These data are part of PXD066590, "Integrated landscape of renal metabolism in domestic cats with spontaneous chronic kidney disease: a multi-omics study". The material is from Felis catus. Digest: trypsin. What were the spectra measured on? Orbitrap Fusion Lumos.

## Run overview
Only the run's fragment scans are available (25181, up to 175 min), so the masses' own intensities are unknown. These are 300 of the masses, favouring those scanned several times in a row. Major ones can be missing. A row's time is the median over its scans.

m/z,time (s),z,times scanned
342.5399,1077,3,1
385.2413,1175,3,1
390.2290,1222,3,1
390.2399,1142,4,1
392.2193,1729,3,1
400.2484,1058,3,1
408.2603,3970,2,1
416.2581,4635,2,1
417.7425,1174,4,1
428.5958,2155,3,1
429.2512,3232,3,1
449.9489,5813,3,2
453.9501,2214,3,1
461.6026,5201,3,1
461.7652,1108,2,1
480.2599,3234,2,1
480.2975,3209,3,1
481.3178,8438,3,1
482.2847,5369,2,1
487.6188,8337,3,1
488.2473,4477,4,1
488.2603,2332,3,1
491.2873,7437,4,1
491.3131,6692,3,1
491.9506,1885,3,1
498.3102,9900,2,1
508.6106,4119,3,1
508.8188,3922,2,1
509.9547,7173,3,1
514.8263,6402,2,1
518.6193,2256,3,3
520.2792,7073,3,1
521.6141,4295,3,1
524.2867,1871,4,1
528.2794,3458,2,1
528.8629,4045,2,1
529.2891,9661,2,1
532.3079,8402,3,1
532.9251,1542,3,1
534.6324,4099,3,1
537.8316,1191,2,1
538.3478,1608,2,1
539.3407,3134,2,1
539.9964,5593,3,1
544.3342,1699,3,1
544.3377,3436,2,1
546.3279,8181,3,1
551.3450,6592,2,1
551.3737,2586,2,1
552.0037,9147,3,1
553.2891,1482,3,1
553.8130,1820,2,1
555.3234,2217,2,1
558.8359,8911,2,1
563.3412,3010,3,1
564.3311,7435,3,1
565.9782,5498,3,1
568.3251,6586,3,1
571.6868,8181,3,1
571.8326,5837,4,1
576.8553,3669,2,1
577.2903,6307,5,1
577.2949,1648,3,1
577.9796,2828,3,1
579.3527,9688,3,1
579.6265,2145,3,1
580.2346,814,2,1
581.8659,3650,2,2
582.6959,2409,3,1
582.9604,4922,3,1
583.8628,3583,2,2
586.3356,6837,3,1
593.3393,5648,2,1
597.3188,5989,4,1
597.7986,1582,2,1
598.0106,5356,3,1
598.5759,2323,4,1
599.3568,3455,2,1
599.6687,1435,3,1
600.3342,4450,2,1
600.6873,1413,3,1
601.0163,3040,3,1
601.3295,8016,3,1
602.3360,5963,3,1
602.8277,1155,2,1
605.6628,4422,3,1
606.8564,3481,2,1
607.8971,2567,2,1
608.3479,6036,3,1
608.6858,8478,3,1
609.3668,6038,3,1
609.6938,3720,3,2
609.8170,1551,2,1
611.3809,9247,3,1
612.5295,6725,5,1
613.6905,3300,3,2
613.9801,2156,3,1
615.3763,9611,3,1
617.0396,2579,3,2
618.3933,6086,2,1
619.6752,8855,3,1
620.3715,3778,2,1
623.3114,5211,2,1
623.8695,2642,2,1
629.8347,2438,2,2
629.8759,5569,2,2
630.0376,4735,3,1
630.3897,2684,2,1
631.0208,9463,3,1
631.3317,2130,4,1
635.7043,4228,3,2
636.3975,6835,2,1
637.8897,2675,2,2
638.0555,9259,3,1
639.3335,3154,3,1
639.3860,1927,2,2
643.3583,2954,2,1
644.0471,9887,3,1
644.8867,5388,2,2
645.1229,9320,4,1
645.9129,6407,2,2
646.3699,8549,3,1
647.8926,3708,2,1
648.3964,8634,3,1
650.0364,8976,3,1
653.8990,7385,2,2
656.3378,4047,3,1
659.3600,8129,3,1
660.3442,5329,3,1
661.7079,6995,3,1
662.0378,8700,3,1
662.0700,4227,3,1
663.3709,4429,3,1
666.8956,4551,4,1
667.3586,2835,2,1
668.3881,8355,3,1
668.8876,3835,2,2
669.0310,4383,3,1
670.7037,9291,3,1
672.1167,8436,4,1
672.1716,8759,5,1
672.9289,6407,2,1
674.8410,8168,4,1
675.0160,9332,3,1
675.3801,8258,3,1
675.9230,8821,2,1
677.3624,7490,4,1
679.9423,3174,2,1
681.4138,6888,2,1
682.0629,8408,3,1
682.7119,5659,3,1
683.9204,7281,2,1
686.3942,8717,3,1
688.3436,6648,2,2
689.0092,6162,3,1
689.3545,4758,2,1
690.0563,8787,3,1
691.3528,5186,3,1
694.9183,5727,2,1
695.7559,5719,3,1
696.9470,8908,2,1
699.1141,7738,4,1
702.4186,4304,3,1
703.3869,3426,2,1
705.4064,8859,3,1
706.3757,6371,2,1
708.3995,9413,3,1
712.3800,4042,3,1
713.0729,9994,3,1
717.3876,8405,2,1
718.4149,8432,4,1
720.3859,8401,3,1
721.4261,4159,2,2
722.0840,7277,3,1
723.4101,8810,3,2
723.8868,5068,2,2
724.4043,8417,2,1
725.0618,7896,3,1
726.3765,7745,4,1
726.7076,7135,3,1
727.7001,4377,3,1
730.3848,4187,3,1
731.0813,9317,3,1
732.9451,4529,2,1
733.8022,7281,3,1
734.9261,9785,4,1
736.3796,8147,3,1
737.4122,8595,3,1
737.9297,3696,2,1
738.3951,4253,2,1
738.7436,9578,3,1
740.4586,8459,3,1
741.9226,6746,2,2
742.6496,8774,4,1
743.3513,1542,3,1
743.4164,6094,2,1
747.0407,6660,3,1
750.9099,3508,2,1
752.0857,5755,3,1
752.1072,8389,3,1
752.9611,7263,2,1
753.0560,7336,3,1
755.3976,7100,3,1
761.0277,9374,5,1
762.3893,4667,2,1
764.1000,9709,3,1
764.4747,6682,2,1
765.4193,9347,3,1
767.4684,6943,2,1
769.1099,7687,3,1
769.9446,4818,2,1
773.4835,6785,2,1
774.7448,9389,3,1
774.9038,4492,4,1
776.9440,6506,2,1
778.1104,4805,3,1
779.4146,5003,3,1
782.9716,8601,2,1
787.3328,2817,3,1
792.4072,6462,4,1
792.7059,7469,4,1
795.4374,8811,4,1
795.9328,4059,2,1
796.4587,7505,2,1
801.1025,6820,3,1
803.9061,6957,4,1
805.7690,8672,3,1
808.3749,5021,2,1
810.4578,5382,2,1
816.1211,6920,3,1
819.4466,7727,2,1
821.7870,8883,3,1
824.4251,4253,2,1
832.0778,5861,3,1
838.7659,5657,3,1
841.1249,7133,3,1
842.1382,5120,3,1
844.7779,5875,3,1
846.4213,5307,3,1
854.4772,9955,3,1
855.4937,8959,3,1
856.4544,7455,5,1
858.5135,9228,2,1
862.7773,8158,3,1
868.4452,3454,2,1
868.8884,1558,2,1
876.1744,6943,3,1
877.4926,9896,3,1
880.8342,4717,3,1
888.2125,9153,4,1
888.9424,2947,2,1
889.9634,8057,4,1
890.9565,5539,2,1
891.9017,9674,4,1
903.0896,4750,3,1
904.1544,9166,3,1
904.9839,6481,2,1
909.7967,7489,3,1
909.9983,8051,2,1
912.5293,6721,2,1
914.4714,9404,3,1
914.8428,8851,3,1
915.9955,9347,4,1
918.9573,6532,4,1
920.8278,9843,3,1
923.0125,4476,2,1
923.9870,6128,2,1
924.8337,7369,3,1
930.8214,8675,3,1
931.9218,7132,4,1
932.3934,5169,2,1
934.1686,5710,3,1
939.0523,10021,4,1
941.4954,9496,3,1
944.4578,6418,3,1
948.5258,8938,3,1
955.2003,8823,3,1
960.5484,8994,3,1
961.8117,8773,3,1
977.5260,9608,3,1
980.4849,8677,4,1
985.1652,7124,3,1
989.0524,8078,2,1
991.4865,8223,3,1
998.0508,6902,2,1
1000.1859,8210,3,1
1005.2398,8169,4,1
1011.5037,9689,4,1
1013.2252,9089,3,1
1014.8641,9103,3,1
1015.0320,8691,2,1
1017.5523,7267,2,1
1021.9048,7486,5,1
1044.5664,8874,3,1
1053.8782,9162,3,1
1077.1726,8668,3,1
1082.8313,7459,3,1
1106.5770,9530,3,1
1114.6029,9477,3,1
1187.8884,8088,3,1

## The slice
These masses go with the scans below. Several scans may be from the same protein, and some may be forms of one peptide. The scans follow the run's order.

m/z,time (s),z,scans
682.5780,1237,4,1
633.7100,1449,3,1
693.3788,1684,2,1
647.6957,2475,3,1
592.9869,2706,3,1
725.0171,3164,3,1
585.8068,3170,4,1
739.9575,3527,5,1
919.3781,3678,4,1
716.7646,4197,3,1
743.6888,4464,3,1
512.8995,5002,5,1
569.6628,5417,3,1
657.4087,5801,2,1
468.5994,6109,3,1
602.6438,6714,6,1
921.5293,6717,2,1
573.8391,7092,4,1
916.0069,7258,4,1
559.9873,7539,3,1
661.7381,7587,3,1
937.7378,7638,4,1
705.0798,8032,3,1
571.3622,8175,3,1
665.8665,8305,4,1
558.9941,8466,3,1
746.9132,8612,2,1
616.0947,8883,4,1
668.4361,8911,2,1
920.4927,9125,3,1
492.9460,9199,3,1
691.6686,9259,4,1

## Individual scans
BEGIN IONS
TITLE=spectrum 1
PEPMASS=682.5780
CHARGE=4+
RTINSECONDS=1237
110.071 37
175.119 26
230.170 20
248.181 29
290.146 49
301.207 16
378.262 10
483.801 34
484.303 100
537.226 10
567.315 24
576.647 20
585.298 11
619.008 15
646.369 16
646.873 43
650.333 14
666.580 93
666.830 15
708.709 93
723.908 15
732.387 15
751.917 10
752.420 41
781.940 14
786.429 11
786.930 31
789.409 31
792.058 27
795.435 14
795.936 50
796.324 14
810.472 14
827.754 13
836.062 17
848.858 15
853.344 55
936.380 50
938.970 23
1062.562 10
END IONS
Potential peptides:
1. [TMT6plex]-APK[TMT6plex]PDGPGGGPGGSHM[Oxidation]GGNYGDDR (confidence 0.99)
Protein: FUS RNA binding protein (FUS, A0ABI7YYH2)
Peak assignments: y1 = 175.119 | y2 = 290.146 | y7 = 796.324 | y8 = 853.344 | b1 = 301.207 | b3++ = 378.262 | b5++ = 484.303 | b10++ = 646.873 | b12++ = 723.908 | b13++ = 752.420 | b14++ = 795.936 | b15+++ = 576.647 | y9-CH4SO = 936.380 | b14-H2O++ = 786.930 | precursor-CH4SO++++ = 666.580 | imm. H = 110.071 | whole tag = 230.170 | precursor-CH4SO++++ isotope = 666.830

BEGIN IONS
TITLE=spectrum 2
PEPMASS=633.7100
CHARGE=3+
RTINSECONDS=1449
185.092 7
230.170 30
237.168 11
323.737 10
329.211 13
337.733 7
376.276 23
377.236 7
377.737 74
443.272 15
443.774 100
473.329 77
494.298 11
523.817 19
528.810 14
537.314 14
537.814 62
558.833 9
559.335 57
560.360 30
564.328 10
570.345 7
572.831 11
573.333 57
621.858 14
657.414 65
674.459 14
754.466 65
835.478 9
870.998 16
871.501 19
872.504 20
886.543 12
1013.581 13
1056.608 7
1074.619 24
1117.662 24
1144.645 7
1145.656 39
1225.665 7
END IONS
Potential peptides:
1. [TMT6plex]-SK[TMT6plex]PDTSAPPSPK[TMT6plex] (confidence 0.99)
Protein: Calnexin (CANX, A0ABI7ZKC6)
Peak assignments: y1 = 376.276 | y2 = 473.329 | y2++ = 237.168 | y3 = 560.360 | y4 = 657.414 | y4++ = 329.211 | y5 = 754.466 | y5++ = 377.737 | y8 = 1013.581 | y10 = 1225.665 | b2 = 674.459 | b2++ = 337.733 | b4 = 886.543 | b4++ = 443.774 | b5++ = 494.298 | b6 = 1074.619 | b6++ = 537.814 | b7 = 1145.656 | b7++ = 573.333 | b8++ = 621.858 | b6-H2O = 1056.608 | b6-H2O++ = 528.810 | b7-H2O++ = 564.328 | a7 = 1117.662 | int. PS = 185.092 | int. K[TMT6plex]PD = 570.345 | whole tag = 230.170

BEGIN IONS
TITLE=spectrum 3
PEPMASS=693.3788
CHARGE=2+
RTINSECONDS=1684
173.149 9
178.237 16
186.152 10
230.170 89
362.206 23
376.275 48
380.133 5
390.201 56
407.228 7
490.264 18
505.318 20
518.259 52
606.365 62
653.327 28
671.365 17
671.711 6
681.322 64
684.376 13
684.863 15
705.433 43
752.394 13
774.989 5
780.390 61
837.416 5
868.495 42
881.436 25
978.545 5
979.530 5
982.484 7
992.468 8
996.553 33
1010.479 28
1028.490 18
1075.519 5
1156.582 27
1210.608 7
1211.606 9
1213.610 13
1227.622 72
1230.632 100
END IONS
Potential peptides:
1. [TMT6plex]-C[Carbamidomethyl]QYVTEK[TMT6plex] (confidence 0.99)
Protein: Fructose-bisphosphate aldolase (ALDOA, A0ABI7ZTN8)
Peak assignments: y1 = 376.275 | y2 = 505.318 | y3 = 606.365 | y4 = 705.433 | y5 = 868.495 | y6 = 996.553 | b1 = 390.201 | b2 = 518.259 | b3 = 681.322 | b4 = 780.390 | b5 = 881.436 | b6 = 1010.479 | y6-H2O = 978.545 | y6-NH3 = 979.530 | b6-H2O = 992.468 | a1 = 362.206 | a2 = 490.264 | a3 = 653.327 | a4 = 752.394 | a6 = 982.484 | precursor-H2O++ = 684.376 | precursor-NH3++ = 684.863 | whole tag = 230.170

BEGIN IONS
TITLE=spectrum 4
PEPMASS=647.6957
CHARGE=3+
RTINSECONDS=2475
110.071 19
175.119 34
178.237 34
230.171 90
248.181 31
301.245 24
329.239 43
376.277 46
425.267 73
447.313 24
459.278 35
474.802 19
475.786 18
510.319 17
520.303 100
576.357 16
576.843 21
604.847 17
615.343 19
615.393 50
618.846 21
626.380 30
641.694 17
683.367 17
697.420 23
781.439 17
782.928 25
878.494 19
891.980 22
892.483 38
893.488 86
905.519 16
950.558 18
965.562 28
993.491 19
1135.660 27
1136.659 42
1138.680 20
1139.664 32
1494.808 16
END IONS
Potential peptides:
1. [TMT6plex]-FK[TMT6plex]DVAGC[Carbamidomethyl]EEAK[TMT6plex] (confidence 0.99)
Protein: AAA+ ATPase domain-containing protein (AFG3L2, A0ABI7W9F3)
Peak assignments: y1 = 376.277 | y2 = 447.313 | y3 = 576.357 | y7 = 993.491 | y10++ = 782.928 | b3++ = 425.267 | b4++ = 474.802 | b5++ = 510.319 | b7++ = 618.846 | b8++ = 683.367 | precursor-H2O+++ = 641.694 | whole tag = 230.171

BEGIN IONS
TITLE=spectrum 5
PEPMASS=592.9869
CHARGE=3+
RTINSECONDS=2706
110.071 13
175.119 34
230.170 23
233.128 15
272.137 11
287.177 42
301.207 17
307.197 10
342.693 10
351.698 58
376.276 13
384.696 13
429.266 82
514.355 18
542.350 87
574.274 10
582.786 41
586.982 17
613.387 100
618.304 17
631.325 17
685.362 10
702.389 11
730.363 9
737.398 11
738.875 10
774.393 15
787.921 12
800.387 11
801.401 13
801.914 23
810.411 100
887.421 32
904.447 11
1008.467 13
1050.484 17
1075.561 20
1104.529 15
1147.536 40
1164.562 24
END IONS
Potential peptides:
1. [TMT6plex]-AQLAPYSDELRER (confidence 0.99)
Protein: Apolipoprotein A-I (APOA1, A0ABI7YH13)
Peak assignments: y1 = 175.119 | y4++ = 287.177 | y5 = 702.389 | y5++ = 351.698 | y7 = 904.447 | y9 = 1164.562 | y9++ = 582.786 | y10++ = 618.304 | y12++ = 738.875 | b1 = 301.207 | b2 = 429.266 | b3 = 542.350 | b4 = 613.387 | b8 = 1075.561 | b11++ = 737.398 | b12++ = 801.914 | y5-NH3 = 685.362 | y5-H2O++ = 342.693 | y6-NH3 = 800.387 | y7-NH3 = 887.421 | y8-NH3 = 1050.484 | y9-NH3 = 1147.536 | y9-NH3++ = 574.274 | y12-NH3++ = 730.363 | a3 = 514.355 | precursor-H2O+++ = 586.982 | whole tag = 230.170

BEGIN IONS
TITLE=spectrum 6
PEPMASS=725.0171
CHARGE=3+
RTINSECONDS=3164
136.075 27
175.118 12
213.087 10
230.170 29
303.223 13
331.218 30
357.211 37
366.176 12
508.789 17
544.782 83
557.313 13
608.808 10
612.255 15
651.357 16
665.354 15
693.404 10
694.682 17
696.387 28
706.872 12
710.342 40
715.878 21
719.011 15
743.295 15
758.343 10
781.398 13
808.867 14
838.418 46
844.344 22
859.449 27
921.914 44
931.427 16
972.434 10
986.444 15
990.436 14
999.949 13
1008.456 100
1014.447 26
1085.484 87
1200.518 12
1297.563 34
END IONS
Potential peptides:
1. [TMT6plex]-TPERYPDAGLTMNYC[Carbamidomethyl]R (confidence 0.99)
Protein: Plasminogen (PLG, A0ABI7ZLQ3)
Peak assignments: y1 = 175.118 | y4 = 612.255 | y5 = 743.295 | y6 = 844.344 | y8 = 1014.447 | y9 = 1085.484 | y10 = 1200.518 | y11 = 1297.563 | y13++ = 808.867 | y15++ = 921.914 | b1 = 331.218 | b3 = 557.313 | b4++ = 357.211 | b7++ = 544.782 | b9++ = 608.808 | b10++ = 665.354 | b11++ = 715.878 | b12++ = 781.398 | b13++ = 838.418 | b4-NH3 = 696.387 | b5-NH3 = 859.449 | b11-H2O++ = 706.872 | a1 = 303.223 | precursor-H2O+++ = 719.011 | int. PD = 213.087 | int. PERYPD = 758.343 | imm. Y = 136.075 | whole tag = 230.170

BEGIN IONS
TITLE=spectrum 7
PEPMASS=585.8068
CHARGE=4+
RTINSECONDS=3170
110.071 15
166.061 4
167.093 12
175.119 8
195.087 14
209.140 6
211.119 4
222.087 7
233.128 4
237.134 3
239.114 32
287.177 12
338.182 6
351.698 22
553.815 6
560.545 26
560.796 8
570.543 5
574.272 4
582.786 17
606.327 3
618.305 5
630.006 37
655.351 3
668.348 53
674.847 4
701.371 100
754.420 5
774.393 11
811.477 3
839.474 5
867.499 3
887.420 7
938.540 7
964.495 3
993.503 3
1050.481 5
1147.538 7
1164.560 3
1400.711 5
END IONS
Compared with scan 5, this peptide measures about 563.26 Da heavier. Recurring here: that scan's y1, y4++, y5++, y9, y9++ and y10++.
Potential peptides:
1. THVDALRAQLAPYSDELRER (confidence 0.99)
Protein: Apolipoprotein A-I (APOA1, A0ABI7YH13)
Peak assignments: y1 = 175.119 | y4++ = 287.177 | y5++ = 351.698 | y9 = 1164.560 | y9++ = 582.786 | y10++ = 618.305 | y11++ = 674.847 | y13++ = 774.393 | y15+++ = 606.327 | y16+++ = 630.006 | y17+++ = 668.348 | y18+++ = 701.371 | y19++++ = 560.545 | b2 = 239.114 | b3 = 338.182 | y7-NH3 = 887.420 | y8-NH3 = 1050.481 | y9-NH3 = 1147.538 | y9-NH3++ = 574.272 | y17-NH3++ = 993.503 | a2 = 211.119 | int. HV-CO = 209.140 | int. HV = 237.134 | imm. H = 110.071 | y19++++ isotope = 560.796

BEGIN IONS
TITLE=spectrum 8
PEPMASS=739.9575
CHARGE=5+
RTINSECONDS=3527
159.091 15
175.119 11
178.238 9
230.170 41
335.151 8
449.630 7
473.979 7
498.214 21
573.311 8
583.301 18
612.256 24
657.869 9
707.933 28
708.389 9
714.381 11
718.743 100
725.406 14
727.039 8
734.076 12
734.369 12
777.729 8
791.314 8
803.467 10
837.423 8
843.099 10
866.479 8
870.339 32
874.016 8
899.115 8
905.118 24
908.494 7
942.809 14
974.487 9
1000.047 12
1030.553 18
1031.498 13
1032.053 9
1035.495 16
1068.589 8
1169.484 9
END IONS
Potential peptides:
1. WSDNAPHK[TMT6plex]PNYSPDK[TMT6plex]YPAEGLEENYC[Carbamidomethyl]R (confidence 0.90)
Protein: Plasminogen (PLG, A0ABI7ZLQ3)
Peak assignments: y1 = 175.119 | y2 = 335.151 | y3 = 498.214 | y4 = 612.256 | y6 = 870.339 | y9 = 1169.484 | y15++ = 1035.495 | b8++ = 583.301 | b18+++ = 843.099 | b20+++ = 905.118 | b21+++ = 942.809 | b7-NH3 = 791.314 | imm. W = 159.091 | whole tag = 230.170

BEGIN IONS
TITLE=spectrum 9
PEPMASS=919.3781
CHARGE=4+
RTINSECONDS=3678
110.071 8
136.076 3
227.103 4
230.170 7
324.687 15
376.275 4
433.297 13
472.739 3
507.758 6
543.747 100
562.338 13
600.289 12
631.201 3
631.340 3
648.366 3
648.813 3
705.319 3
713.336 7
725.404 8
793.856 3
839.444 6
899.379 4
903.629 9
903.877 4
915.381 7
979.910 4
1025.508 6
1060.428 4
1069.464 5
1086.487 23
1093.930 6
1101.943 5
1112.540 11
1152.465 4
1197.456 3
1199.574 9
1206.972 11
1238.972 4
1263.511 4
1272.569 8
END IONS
Potential peptides:
1. [TMT6plex]-RFDYC[Carbamidomethyl]DIPEC[Carbamidomethyl]EDEC[Carbamidomethyl]M[Oxidation]HC[Carbamidomethyl]SGENYEGK[TMT6plex] (confidence 0.99)
Protein: Plasminogen (PLG, A0ABI7ZLQ3)
Peak assignments: y1 = 376.275 | y2 = 433.297 | y3 = 562.338 | y4 = 725.404 | y5 = 839.444 | y7 = 1025.508 | y8 = 1112.540 | y9 = 1272.569 | y10++ = 705.319 | b3 = 648.366 | b3++ = 324.687 | b6 = 1086.487 | b6++ = 543.747 | b7 = 1199.574 | b7++ = 600.289 | b8++ = 648.813 | b9++ = 713.336 | b12++ = 915.381 | b13++ = 979.910 | b3-NH3 = 631.340 | b6-NH3 = 1069.464 | int. PE = 227.103 | int. PEC[Carbamidomethyl]ED = 631.201 | imm. H = 110.071 | imm. Y = 136.076 | whole tag = 230.170

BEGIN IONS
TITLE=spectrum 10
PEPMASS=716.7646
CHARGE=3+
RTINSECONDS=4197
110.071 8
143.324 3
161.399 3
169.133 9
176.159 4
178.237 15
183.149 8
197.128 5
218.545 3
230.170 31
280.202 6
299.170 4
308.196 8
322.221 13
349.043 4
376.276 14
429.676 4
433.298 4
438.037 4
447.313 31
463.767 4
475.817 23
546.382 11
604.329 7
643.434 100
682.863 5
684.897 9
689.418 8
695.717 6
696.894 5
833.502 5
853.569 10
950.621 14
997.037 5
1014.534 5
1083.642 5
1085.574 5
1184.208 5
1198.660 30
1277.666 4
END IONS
Potential peptides:
1. IANALK[TMT6plex]ENDPPIPVAK[TMT6plex] (confidence 0.99)
Protein: Protein disulfide-isomerase (PDIA4, A0ABI8A4T8)
Peak assignments: y1 = 376.276 | y2 = 447.313 | y3 = 546.382 | y4 = 643.434 | y4++ = 322.221 | y6 = 853.569 | y7 = 950.621 | y7++ = 475.817 | y11++ = 833.502 | b3 = 299.170 | b8 = 1083.642 | b9 = 1198.660 | b11++ = 696.894 | int. PV-CO = 169.133 | int. PV = 197.128 | int. PPI = 308.196 | whole tag = 230.170

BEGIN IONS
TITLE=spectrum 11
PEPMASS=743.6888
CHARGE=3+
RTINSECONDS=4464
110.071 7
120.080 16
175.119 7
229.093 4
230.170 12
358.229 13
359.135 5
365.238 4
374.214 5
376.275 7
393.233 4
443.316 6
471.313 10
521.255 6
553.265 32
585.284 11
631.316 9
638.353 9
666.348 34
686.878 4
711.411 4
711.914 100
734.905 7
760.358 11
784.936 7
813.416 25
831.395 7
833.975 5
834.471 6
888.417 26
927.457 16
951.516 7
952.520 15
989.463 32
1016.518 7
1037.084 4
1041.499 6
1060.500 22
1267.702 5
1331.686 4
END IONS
Potential peptides:
1. [TMT6plex]-YC[Carbamidomethyl]LFNNQATGAEQEAQR (confidence 0.99)
Protein: AIG1-type G domain-containing protein (A0ABI8AAE0)
Peak assignments: y1 = 175.119 | y3 = 374.214 | y5 = 631.316 | y6 = 760.358 | y7 = 831.395 | y8 = 888.417 | y9 = 989.463 | y10 = 1060.500 | b1 = 393.233 | b2 = 553.265 | b3 = 666.348 | b4 = 813.416 | b5 = 927.457 | b6 = 1041.499 | a1 = 365.238 | a3 = 638.353 | int. NN = 229.093 | imm. F = 120.080 | whole tag = 230.170

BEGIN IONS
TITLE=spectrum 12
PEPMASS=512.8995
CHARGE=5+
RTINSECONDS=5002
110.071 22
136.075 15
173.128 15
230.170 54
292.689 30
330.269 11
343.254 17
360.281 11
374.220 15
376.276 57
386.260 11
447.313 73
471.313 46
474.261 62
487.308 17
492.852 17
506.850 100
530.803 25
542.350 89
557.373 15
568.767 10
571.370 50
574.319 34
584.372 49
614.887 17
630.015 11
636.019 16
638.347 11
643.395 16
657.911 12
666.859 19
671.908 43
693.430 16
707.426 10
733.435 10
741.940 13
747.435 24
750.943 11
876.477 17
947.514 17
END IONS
Potential peptides:
1. [TMT6plex]-LQALK[TMT6plex]ESGGASLAEYHAK[TMT6plex] (confidence 0.99)
Protein: Apolipoprotein A-I (APOA1, A0ABI7YH13)
Peak assignments: y1 = 376.276 | y2 = 447.313 | y3 = 584.372 | y3++ = 292.689 | y4 = 747.435 | y4++ = 374.220 | y5 = 876.477 | y6 = 947.514 | y6++ = 474.261 | y7++ = 530.803 | y8++ = 574.319 | y10++ = 638.347 | y11++ = 666.859 | y14+++ = 636.019 | b1 = 343.254 | b2 = 471.313 | b3 = 542.350 | b5++ = 506.850 | b6++ = 571.370 | b7++ = 614.887 | b8++ = 643.395 | b9++ = 671.908 | b10++ = 707.426 | b11++ = 750.943 | b11-H2O++ = 741.940 | int. K[TMT6plex]E = 487.308 | imm. H = 110.071 | imm. Y = 136.075 | whole tag = 230.170

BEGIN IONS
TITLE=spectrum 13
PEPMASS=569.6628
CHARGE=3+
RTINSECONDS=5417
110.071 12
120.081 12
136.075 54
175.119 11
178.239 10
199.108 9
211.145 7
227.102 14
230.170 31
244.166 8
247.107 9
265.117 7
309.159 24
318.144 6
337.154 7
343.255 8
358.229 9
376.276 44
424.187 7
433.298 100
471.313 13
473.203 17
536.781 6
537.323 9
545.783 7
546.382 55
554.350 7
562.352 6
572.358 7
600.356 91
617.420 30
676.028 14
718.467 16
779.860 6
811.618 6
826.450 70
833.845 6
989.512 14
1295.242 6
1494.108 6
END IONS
Potential peptides:
1. [TMT6plex]-QLEPEYTALGK[TMT6plex] (confidence 0.99)
Protein: Protein disulfide-isomerase (PDIA4, A0ABI8A4T8)
Peak assignments: y1 = 376.276 | y2 = 433.298 | y3 = 546.382 | y4 = 617.420 | y5 = 718.467 | b1 = 358.229 | b2 = 471.313 | b3 = 600.356 | b5 = 826.450 | b6 = 989.512 | a3 = 572.358 | int. EP-CO = 199.108 | int. EP = 227.102 | int. YT-H2O = 247.107 | int. YT = 265.117 | imm. Y = 136.075 | whole tag = 230.170

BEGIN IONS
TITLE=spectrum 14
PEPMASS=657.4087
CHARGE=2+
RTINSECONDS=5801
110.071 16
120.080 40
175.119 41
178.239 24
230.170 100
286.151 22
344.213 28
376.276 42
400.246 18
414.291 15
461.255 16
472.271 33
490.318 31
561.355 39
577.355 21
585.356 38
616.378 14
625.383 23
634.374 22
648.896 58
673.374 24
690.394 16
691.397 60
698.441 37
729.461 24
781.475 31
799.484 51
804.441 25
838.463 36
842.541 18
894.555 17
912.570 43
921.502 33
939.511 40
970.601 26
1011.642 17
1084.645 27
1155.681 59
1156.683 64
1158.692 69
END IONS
Potential peptides:
1. [TMT6plex]-NQLLTLVQR (confidence 0.99)
Protein: AIG1-type G domain-containing protein (A0ABI8AAE0)
Peak assignments: y1 = 175.119 | y5 = 616.378 | y6 = 729.461 | y7 = 842.541 | y8 = 970.601 | b1 = 344.213 | b2 = 472.271 | b3 = 585.356 | b4 = 698.441 | b5 = 799.484 | b6 = 912.570 | b7 = 1011.642 | y2-NH3 = 286.151 | b5-H2O = 781.475 | b6-H2O = 894.555 | precursor-NH3++ = 648.896 | whole tag = 230.170

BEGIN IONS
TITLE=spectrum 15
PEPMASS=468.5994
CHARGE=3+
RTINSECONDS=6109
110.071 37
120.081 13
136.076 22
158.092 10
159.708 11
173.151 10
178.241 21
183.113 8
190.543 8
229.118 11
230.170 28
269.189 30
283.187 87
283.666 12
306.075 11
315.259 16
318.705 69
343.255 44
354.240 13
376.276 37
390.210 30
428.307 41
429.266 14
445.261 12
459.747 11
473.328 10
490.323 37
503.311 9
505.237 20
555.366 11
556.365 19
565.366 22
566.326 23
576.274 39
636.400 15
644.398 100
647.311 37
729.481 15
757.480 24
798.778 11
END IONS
Potential peptides:
1. [TMT6plex]-IFPGLAADQSR (confidence 0.99)
Protein: Syntrophin beta 2 (SNTB2, A0ABI7WBV6)
Peak assignments: y3 = 390.210 | y4 = 505.237 | y5 = 576.274 | y6 = 647.311 | b1 = 343.255 | b2 = 490.323 | b4 = 644.398 | b5 = 757.480 | y1-NH3 = 158.092 | a1 = 315.259 | imm. F = 120.081 | whole tag = 230.170

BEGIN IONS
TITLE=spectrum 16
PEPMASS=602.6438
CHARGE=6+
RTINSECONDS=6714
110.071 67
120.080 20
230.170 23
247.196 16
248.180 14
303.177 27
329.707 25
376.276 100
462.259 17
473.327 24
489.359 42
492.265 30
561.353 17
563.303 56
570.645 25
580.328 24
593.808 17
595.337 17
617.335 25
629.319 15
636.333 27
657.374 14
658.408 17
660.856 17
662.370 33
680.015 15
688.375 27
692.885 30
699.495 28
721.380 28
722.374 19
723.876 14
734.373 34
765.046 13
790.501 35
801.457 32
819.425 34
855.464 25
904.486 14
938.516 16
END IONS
Potential peptides:
1. [TMT6plex]-DFAVLEDHTLAHSLQEQEIEHHLASNIQR isolated at M+1 (confidence 0.98)
Protein: Coiled-coil domain-containing protein (CCDC50, A0ABI7YYP6)
Peak assignments: y2 = 303.177 | y5 = 617.335 | y6 = 688.375 | y7 = 801.457 | y8 = 938.516 | y12++ = 723.876 | b2 = 492.265 | b3 = 563.303 | b4 = 662.370 | b9++ = 629.319 | b11++ = 721.380 | b15+++ = 636.333 | b18+++ = 765.046 | y10-H2O++ = 593.808 | imm. H = 110.071 | imm. F = 120.080 | whole tag = 230.170

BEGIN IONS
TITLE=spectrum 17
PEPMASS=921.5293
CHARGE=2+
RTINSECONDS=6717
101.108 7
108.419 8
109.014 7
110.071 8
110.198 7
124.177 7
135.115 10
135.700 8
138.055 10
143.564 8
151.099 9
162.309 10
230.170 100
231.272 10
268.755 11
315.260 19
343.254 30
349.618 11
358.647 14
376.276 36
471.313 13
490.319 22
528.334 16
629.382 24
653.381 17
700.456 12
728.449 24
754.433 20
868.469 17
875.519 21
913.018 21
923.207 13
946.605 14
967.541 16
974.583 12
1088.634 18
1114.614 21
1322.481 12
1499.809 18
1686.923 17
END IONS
Potential peptides:
1. [TMT6plex]-LGAGTVFVNTYNK[TMT6plex] (confidence 0.99)
Protein: 10-formyltetrahydrofolate dehydrogenase (ALDH1L1, A0ABI7XFW3)
Peak assignments: y1 = 376.276 | y2 = 490.319 | y3 = 653.381 | y4 = 754.433 | y5 = 868.469 | y6 = 967.541 | y7 = 1114.614 | y12 = 1499.809 | b1 = 343.254 | b3 = 471.313 | b4 = 528.334 | b5 = 629.382 | b6 = 728.449 | b7 = 875.519 | b8 = 974.583 | b9 = 1088.634 | a1 = 315.260 | a6 = 700.456 | precursor-NH3++ = 913.018 | whole tag = 230.170

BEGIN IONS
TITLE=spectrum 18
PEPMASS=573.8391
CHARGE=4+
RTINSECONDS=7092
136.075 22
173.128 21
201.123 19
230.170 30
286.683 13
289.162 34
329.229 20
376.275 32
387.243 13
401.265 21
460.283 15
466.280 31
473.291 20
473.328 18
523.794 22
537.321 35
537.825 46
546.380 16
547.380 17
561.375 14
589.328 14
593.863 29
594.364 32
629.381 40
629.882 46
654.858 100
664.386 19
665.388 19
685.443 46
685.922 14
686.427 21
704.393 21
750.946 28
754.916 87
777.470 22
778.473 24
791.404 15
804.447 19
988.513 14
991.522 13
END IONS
Potential peptides:
1. VK[TMT6plex]DLVTVYVDAVK[TMT6plex]DGGR (confidence 0.99)
Protein: Apolipoprotein A-I (APOA1, A0ABI7YH13)
Peak assignments: y3 = 289.162 | y7++ = 466.280 | y8++ = 523.794 | y10++ = 654.858 | y11++ = 704.393 | y12++ = 754.916 | y13++ = 804.447 | b3++ = 286.683 | b4 = 685.443 | int. VK[TMT6plex]DG = 629.381 | imm. Y = 136.075 | whole tag = 230.170

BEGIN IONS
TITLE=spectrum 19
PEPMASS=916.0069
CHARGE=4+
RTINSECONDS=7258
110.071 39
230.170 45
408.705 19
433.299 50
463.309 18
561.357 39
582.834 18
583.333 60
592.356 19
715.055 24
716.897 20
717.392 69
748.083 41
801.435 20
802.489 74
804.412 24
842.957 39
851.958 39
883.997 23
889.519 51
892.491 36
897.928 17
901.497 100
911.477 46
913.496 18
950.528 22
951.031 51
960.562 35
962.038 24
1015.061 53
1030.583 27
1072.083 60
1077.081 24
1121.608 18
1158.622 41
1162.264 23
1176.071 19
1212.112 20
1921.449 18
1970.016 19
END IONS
Potential peptides:
1. [TMT6plex]-TGQEYK[TMT6plex]PGNPATVVQNVSSVSVASPLESK[TMT6plex] (confidence 0.99)
Protein: Glutamate--tRNA ligase (EPRS1, A0ABI7W2Q3)
Peak assignments: y2 = 463.309 | y3 = 592.356 | y5 = 802.489 | y6 = 889.519 | y7 = 960.562 | y18++ = 1030.583 | b6++ = 583.333 | b9++ = 717.392 | b11++ = 801.435 | b12++ = 851.958 | b13++ = 901.497 | b14++ = 951.031 | b15++ = 1015.061 | b16++ = 1072.083 | b17++ = 1121.608 | b12-H2O++ = 842.957 | b13-H2O++ = 892.491 | whole tag = 230.170

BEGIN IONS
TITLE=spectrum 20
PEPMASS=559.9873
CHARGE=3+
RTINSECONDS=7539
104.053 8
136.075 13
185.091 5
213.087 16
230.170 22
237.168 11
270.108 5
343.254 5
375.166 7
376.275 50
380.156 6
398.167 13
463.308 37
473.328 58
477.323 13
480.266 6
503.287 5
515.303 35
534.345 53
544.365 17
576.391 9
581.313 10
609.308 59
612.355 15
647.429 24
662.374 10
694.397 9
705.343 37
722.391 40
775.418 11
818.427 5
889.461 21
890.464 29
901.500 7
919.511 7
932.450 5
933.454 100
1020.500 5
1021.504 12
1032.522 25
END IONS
Potential peptides: unassigned
Several fragments fit a peptide of similar m/z: [TMT6plex]-IC[Carbamidomethyl]SDLDVLASK[TMT6plex] (3+, m/z 560.32): y1 = 376.275 | y2 = 463.308 | b2 = 503.287 | y3 = 534.345 | y4 = 647.429 | b4 = 705.343 | b5 = 818.427 | b6 = 933.454 | b7 = 1032.522

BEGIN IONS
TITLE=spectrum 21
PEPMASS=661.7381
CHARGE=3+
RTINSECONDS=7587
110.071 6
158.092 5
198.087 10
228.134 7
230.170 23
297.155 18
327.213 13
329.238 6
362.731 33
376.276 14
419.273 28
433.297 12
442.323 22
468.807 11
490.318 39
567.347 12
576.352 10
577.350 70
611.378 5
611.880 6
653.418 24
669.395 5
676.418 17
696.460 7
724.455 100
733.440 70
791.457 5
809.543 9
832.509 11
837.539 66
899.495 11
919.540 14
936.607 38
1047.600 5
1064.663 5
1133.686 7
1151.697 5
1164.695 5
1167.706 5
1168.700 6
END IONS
Potential peptides:
1. [TMT6plex]-VLPNAIVQSVGVSGGK[TMT6plex] (confidence 0.99)
Protein: Apoptosis inducing factor mitochondria associated 1 (AIFM1, A0ABI7W2A8)
Peak assignments: y1 = 376.276 | y2 = 433.297 | y3 = 490.318 | y4 = 577.350 | y5 = 676.418 | y6 = 733.440 | y7 = 832.509 | y8 = 919.540 | y9 = 1047.600 | b1 = 329.238 | b2 = 442.323 | b4 = 653.418 | b5 = 724.455 | b6 = 837.539 | b7 = 936.607 | b8 = 1064.663 | b9 = 1151.697 | b9-H2O = 1133.686 | a5 = 696.460 | a6 = 809.543 | int. VQ = 228.134 | whole tag = 230.170

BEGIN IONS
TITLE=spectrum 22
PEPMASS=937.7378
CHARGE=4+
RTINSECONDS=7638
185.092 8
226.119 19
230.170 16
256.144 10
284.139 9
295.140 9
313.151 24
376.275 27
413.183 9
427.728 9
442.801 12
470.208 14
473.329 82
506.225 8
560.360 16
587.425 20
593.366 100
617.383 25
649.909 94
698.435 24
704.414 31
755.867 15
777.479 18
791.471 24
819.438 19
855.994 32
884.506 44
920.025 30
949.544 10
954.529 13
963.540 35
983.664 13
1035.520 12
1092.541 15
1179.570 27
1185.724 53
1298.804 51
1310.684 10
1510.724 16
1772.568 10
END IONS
Potential peptides:
1. [TMT6plex]-K[TMT6plex]PSLVSDLPWEGASPQSPSFSGSEDSGSPK[TMT6plex] (confidence 0.99)
Protein: Syntrophin beta 2 (SNTB2, A0ABI7WBV6)
Peak assignments: y1 = 376.275 | y2 = 473.329 | y3 = 560.360 | y4 = 617.383 | y5 = 704.414 | y6 = 819.438 | y8 = 1035.520 | y9 = 1092.541 | y10 = 1179.570 | y13 = 1510.724 | y13++ = 755.867 | b1 = 587.425 | b4++ = 442.801 | b5 = 983.664 | b7 = 1185.724 | b7++ = 593.366 | b8 = 1298.804 | b8++ = 649.909 | b9++ = 698.435 | b10++ = 791.471 | b11++ = 855.994 | b12++ = 884.506 | b13++ = 920.025 | b14++ = 963.540 | b14-H2O++ = 954.529 | int. PS = 185.092 | int. PQ = 226.119 | int. PW-CO = 256.144 | int. PW = 284.139 | int. SPQ-H2O = 295.140 | int. SPQ = 313.151 | int. PWE = 413.183 | whole tag = 230.170

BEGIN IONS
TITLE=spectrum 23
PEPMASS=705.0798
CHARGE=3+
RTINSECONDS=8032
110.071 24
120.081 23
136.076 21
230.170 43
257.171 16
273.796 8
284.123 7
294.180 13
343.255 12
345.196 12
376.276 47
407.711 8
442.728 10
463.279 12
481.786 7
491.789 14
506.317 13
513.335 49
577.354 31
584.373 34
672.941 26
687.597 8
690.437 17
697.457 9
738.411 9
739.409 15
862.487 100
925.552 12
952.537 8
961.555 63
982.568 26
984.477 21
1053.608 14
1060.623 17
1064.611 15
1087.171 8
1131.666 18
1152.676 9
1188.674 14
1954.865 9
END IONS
Potential peptides:
1. [TMT6plex]-IYAIGDVVAGPMLAHK[TMT6plex] (confidence 0.99)
Protein: Dihydrolipoyl dehydrogenase (DLD, A0ABI7X6D9)
Peak assignments: y1 = 376.276 | y2 = 513.335 | y2++ = 257.171 | y3 = 584.373 | y4 = 697.457 | y6 = 925.552 | y6++ = 463.279 | y7 = 982.568 | y7++ = 491.789 | y8 = 1053.608 | y9 = 1152.676 | b1 = 343.255 | b2 = 506.317 | b3 = 577.354 | b4 = 690.437 | b6 = 862.487 | b7 = 961.555 | b8 = 1060.623 | b9 = 1131.666 | b10 = 1188.674 | imm. H = 110.071 | imm. Y = 136.076 | whole tag = 230.170

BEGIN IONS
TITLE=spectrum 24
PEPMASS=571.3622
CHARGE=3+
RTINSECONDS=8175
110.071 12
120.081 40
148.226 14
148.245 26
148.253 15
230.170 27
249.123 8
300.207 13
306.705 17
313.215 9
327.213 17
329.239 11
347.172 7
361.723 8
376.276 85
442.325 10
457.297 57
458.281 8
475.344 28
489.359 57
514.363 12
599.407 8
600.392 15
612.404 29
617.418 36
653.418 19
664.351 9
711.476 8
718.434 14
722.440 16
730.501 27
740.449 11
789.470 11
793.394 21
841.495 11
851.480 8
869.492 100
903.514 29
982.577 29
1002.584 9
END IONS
Potential peptides:
1. [TMT6plex]-VQPVSEILQLK[TMT6plex] (confidence 0.99)
Protein: Ectonucleotide pyrophosphatase/phosphodiesterase family member 3 (ENPP3, A0ABI7XG65)
Peak assignments: y1 = 376.276 | y2 = 489.359 | y3 = 617.418 | y4 = 730.501 | b1 = 329.239 | b2 = 457.297 | b4 = 653.418 | b5 = 740.449 | b6 = 869.492 | b7 = 982.577 | y3-H2O = 599.407 | y3-NH3 = 600.392 | b5-H2O = 722.440 | b6-H2O = 851.480 | a6 = 841.495 | whole tag = 230.170
Likely interfering peptide: [TMT6plex]-LDLFANVVHVK[TMT6plex] (3+, m/z 571.69): b2 = 458.281 | y2 = 475.344 | y3 = 612.404 | y4 = 711.476 | b4 = 718.434 | b5 = 789.470 | b6 = 903.514 | b7 = 1002.584

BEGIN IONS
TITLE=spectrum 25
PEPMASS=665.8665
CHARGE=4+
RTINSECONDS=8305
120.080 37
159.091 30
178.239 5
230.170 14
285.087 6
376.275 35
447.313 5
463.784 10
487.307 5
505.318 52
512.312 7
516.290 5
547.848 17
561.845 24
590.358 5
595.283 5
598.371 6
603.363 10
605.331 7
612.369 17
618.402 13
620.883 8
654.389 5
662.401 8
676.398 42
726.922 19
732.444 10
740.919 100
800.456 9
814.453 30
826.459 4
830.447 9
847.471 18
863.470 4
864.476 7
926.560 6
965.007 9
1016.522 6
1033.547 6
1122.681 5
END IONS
Potential peptides:
1. [TMT6plex]-LREQIGPVTQEFWDNLEK[TMT6plex] (confidence 0.99)
Protein: Apolipoprotein A-I (APOA1, A0ABI7YH13)
Peak assignments: y1 = 376.275 | y2 = 505.318 | y3 = 618.402 | y4 = 732.444 | y5 = 847.471 | y6 = 1033.547 | b6 = 926.560 | b6++ = 463.784 | b7++ = 512.312 | b8 = 1122.681 | b8++ = 561.845 | b9++ = 612.369 | b10++ = 676.398 | b11++ = 740.919 | b12++ = 814.453 | b14++ = 965.007 | y2-H2O = 487.307 | y5-NH3 = 830.447 | y6-NH3 = 1016.522 | b9-H2O++ = 603.363 | imm. F = 120.080 | imm. W = 159.091 | whole tag = 230.170

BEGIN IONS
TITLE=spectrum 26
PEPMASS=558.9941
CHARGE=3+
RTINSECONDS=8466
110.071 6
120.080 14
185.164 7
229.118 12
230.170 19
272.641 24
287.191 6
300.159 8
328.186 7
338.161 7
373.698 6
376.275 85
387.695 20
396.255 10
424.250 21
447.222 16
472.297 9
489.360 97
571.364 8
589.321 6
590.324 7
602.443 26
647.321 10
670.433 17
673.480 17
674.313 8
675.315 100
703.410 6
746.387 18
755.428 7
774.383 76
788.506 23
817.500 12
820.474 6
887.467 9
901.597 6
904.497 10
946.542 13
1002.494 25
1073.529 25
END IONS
Potential peptides:
1. [TMT6plex]-C[Carbamidomethyl]GPMVLDALIK[TMT6plex] (confidence 0.99)
Protein: Succinate dehydrogenase [ubiquinone] iron-sulfur subunit, mitochondrial (SDHB, A0ABI7ZAK4)
Peak assignments: y1 = 376.275 | y2 = 489.360 | y3 = 602.443 | y4 = 673.480 | y5 = 788.506 | y6 = 901.597 | b2 = 447.222 | b4 = 675.315 | b5 = 774.383 | b6 = 887.467 | b7 = 1002.494 | b8 = 1073.529 | a4 = 647.321 | a5 = 746.387 | int. LD = 229.118 | int. VLD = 328.186 | whole tag = 230.170

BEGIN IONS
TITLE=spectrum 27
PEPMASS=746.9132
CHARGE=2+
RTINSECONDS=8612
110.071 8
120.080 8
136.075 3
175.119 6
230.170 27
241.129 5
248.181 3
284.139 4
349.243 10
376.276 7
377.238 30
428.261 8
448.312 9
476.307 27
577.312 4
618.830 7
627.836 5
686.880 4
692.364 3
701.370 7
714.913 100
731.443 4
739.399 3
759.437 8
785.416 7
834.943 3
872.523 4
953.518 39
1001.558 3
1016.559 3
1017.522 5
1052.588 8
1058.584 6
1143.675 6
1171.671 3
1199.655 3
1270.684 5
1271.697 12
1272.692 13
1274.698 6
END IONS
Potential peptides:
1. [TMT6plex]-FVPWIEGIM[Oxidation]R (confidence 0.99)
Protein: Plasminogen (PLG, A0ABI7ZLQ3)
Peak assignments: y1 = 175.119 | y8 = 1017.522 | b1 = 377.238 | b2 = 476.307 | b4 = 759.437 | b5 = 872.523 | b6 = 1001.558 | b7 = 1058.584 | b8 = 1171.671 | y4-CH4SO = 428.261 | y8-CH4SO = 953.518 | y9-CH4SO = 1052.588 | a1 = 349.243 | a2 = 448.312 | a4 = 731.443 | a8 = 1143.675 | precursor-CH4SO++ = 714.913 | imm. F = 120.080 | whole tag = 230.170

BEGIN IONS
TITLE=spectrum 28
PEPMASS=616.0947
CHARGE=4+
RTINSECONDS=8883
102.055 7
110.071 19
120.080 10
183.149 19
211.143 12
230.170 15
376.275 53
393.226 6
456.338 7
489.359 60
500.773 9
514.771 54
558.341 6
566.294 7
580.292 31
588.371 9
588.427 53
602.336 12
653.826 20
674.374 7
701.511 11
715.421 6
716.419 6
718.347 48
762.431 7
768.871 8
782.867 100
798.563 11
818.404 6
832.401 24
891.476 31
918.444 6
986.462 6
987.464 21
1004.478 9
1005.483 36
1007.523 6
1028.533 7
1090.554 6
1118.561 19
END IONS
Potential peptides:
1. [TMT6plex]-GNITFEHMFEEVPIVIK[TMT6plex] (confidence 0.99)
Protein: Eukaryotic translation initiation factor 3 subunit H (EIF3H, A0ABI7XPR8)
Peak assignments: y1 = 376.275 | y2 = 489.359 | y3 = 588.427 | y4 = 701.511 | y5 = 798.563 | b5 = 762.431 | b6 = 891.476 | b7 = 1028.533 | b7++ = 514.771 | b8++ = 580.292 | b9++ = 653.826 | b10++ = 718.347 | b11++ = 782.867 | b12++ = 832.401 | int. PI-CO = 183.149 | int. PI = 211.143 | imm. E = 102.055 | imm. H = 110.071 | imm. F = 120.080 | whole tag = 230.170

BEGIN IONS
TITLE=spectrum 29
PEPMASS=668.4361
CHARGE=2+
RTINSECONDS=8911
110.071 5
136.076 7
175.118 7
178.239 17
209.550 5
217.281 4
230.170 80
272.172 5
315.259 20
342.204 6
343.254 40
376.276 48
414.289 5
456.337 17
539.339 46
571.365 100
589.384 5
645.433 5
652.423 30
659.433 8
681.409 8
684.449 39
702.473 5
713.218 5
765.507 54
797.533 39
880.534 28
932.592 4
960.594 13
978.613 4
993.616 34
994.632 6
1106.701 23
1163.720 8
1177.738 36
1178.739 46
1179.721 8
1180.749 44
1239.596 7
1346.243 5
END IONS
Potential peptides:
1. [TMT6plex]-LLDLLYK[TMT6plex] (confidence 0.99)
Protein: Adenosine deaminase (ADA, A0ABI7YI20)
Peak assignments: y1 = 376.276 | y2 = 539.339 | y3 = 652.423 | y4 = 765.507 | y5 = 880.534 | y6 = 993.616 | b1 = 343.254 | b2 = 456.337 | b3 = 571.365 | b4 = 684.449 | b5 = 797.533 | b6 = 960.594 | a1 = 315.259 | precursor-H2O++ = 659.433 | int. LDL = 342.204 | imm. Y = 136.076 | whole tag = 230.170

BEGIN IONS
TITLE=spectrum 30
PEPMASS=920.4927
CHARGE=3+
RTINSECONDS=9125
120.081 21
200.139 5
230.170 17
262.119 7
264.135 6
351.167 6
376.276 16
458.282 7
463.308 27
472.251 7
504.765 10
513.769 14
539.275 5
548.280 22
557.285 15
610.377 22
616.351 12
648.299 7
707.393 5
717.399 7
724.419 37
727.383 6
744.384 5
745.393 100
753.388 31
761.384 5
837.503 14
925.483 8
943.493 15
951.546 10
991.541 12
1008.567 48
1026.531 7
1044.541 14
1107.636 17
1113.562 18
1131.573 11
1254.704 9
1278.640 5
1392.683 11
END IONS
Potential peptides:
1. [TMT6plex]-VEGTEPTTSFNLFVGNLNFSK[TMT6plex] (confidence 0.99)
Protein: Nucleolin (NCL, A0ABI7ZIZ4)
Peak assignments: y1 = 376.276 | y2 = 463.308 | y3 = 610.377 | y4 = 724.419 | y5 = 837.503 | y6 = 951.546 | y7 = 1008.567 | y8 = 1107.636 | y9 = 1254.704 | b2 = 458.282 | b4 = 616.351 | b5 = 745.393 | b7 = 943.493 | b8 = 1044.541 | b9 = 1131.573 | b10 = 1278.640 | b11 = 1392.683 | y4-NH3 = 707.393 | y7-NH3 = 991.541 | b5-H2O = 727.383 | b7-H2O = 925.483 | b8-H2O = 1026.531 | b9-H2O = 1113.562 | a5 = 717.399 | int. FN = 262.119 | int. PTTSFN = 648.299 | imm. F = 120.081 | whole tag = 230.170

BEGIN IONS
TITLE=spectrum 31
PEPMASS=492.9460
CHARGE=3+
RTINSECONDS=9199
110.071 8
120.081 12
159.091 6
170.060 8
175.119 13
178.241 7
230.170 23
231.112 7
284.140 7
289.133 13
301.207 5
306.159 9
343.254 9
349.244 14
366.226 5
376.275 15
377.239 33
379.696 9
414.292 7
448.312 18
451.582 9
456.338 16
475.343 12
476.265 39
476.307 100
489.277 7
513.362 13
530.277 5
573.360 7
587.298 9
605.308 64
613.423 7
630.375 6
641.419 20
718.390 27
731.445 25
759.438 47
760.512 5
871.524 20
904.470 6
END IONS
Relative to scan 27, this peptide measures about 16.00 Da lighter. Shared peaks include scan 27's b1, b2, b4 and y1.
Potential peptides:
1. [TMT6plex]-FVPWIEGIMR (confidence 0.99)
Protein: Plasminogen (PLG, A0ABI7ZLQ3)
Peak assignments: y1 = 175.119 | y2 = 306.159 | y4 = 476.265 | y5 = 605.308 | y6 = 718.390 | y7 = 904.470 | b1 = 377.239 | b2 = 476.307 | b3 = 573.360 | b4 = 759.438 | y2-NH3 = 289.133 | y5-H2O = 587.298 | a1 = 349.244 | a2 = 448.312 | a4 = 731.445 | int. PW = 284.140 | imm. F = 120.081 | imm. W = 159.091 | whole tag = 230.170

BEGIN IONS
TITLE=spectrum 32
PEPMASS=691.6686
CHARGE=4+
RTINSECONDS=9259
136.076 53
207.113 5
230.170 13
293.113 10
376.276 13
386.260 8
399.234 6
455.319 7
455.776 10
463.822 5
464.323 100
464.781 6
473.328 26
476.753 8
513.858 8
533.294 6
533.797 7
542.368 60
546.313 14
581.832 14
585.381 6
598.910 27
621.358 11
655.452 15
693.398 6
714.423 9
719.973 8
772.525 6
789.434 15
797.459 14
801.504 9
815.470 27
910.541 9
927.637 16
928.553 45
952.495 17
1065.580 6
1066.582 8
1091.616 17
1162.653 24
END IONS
Potential peptides:
1. [TMT6plex]-ILEETLYAYELLGVPK[TMT6plex]PK[TMT6plex] (confidence 0.99)
Protein: Dihydroxyacetone phosphate acyltransferase (GNPAT, A0ABI7XL19)
Peak assignments: y1 = 376.276 | y2 = 473.328 | y4 = 927.637 | y4++ = 464.323 | y5++ = 513.858 | y6++ = 542.368 | y7++ = 598.910 | y8++ = 655.452 | y9++ = 719.973 | y10++ = 801.504 | b3 = 585.381 | b4 = 714.423 | b5 = 815.470 | b6 = 928.553 | b7 = 1091.616 | b8 = 1162.653 | y2-H2O = 455.319 | b5-H2O = 797.459 | b6-H2O = 910.541 | int. YE = 293.113 | imm. Y = 136.076 | whole tag = 230.170

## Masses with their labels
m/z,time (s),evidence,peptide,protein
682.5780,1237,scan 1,[TMT6plex]-APK[TMT6plex]PDGPGGGPGGSHM[Oxidation]GGNYGDDR,FUS
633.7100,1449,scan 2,[TMT6plex]-SK[TMT6plex]PDTSAPPSPK[TMT6plex],CANX
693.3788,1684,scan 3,[TMT6plex]-C[Carbamidomethyl]QYVTEK[TMT6plex],ALDOA
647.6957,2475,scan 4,[TMT6plex]-FK[TMT6plex]DVAGC[Carbamidomethyl]EEAK[TMT6plex],AFG3L2
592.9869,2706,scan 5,[TMT6plex]-AQLAPYSDELRER,APOA1
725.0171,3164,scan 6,[TMT6plex]-TPERYPDAGLTMNYC[Carbamidomethyl]R,PLG
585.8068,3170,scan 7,THVDALRAQLAPYSDELRER,APOA1
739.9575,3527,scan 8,WSDNAPHK[TMT6plex]PNYSPDK[TMT6plex]YPAEGLEENYC[Carbamidomethyl]R,PLG
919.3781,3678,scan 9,[TMT6plex]-RFDYC[Carbamidomethyl]DIPEC[Carbamidomethyl]EDEC[Carbamidomethyl]M[Oxidation]HC[Carbamidomethyl]SGENYEGK[TMT6plex],PLG
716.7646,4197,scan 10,IANALK[TMT6plex]ENDPPIPVAK[TMT6plex],PDIA4
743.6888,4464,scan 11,[TMT6plex]-YC[Carbamidomethyl]LFNNQATGAEQEAQR,AIG1-type G domain-containing protein (A0ABI8AAE0)
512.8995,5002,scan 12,[TMT6plex]-LQALK[TMT6plex]ESGGASLAEYHAK[TMT6plex],APOA1
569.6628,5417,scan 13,[TMT6plex]-QLEPEYTALGK[TMT6plex],PDIA4
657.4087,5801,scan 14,[TMT6plex]-NQLLTLVQR,AIG1-type G domain-containing protein (A0ABI8AAE0)
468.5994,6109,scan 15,[TMT6plex]-IFPGLAADQSR,SNTB2
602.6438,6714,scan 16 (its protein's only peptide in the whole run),[TMT6plex]-DFAVLEDHTLAHSLQEQEIEHHLASNIQR isolated at M+1,CCDC50 (rests on one peptide)
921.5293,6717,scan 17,[TMT6plex]-LGAGTVFVNTYNK[TMT6plex],ALDH1L1
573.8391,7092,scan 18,VK[TMT6plex]DLVTVYVDAVK[TMT6plex]DGGR,APOA1
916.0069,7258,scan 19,[TMT6plex]-TGQEYK[TMT6plex]PGNPATVVQNVSSVSVASPLESK[TMT6plex],EPRS1
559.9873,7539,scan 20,not assigned,-
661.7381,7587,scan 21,[TMT6plex]-VLPNAIVQSVGVSGGK[TMT6plex],AIFM1
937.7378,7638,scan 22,[TMT6plex]-K[TMT6plex]PSLVSDLPWEGASPQSPSFSGSEDSGSPK[TMT6plex],SNTB2
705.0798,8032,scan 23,[TMT6plex]-IYAIGDVVAGPMLAHK[TMT6plex],DLD
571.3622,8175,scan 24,[TMT6plex]-VQPVSEILQLK[TMT6plex],ENPP3
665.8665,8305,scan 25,[TMT6plex]-LREQIGPVTQEFWDNLEK[TMT6plex],APOA1
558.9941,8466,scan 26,[TMT6plex]-C[Carbamidomethyl]GPMVLDALIK[TMT6plex],SDHB
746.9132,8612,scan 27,[TMT6plex]-FVPWIEGIM[Oxidation]R,PLG
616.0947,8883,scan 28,[TMT6plex]-GNITFEHMFEEVPIVIK[TMT6plex],EIF3H
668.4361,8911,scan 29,[TMT6plex]-LLDLLYK[TMT6plex],ADA
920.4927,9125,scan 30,[TMT6plex]-VEGTEPTTSFNLFVGNLNFSK[TMT6plex],NCL
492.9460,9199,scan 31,[TMT6plex]-FVPWIEGIMR,PLG
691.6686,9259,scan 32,[TMT6plex]-ILEETLYAYELLGVPK[TMT6plex]PK[TMT6plex],GNPAT

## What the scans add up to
- Scans 5, 7, 12, 18 and 25: 5 peptides of Apolipoprotein A-I (APOA1, A0ABI7YH13). These scans cover residues 84-100, 133-150, 227-246 and 251-268 of its 316 residues.
- Scans 6, 8, 9, 27 and 31: 4 peptides of Plasminogen (PLG, A0ABI7ZLQ3). These scans cover residues 127-153, 172-196, 414-429 and 801-810 of its 812 residues.
- Scans 10 and 13: 2 peptides of Protein disulfide-isomerase (PDIA4, A0ABI8A4T8). These scans cover residues 254-269 and 710-720 of its 795 residues.
- Scans 11 and 14: 2 peptides of AIG1-type G domain-containing protein (A0ABI8AAE0). These scans cover residues 306-331 of its 447 residues.
- Scans 15 and 22: 2 peptides of Syntrophin beta 2 (SNTB2, A0ABI7WBV6). These scans cover residues 145-155 and 206-235 of its 540 residues.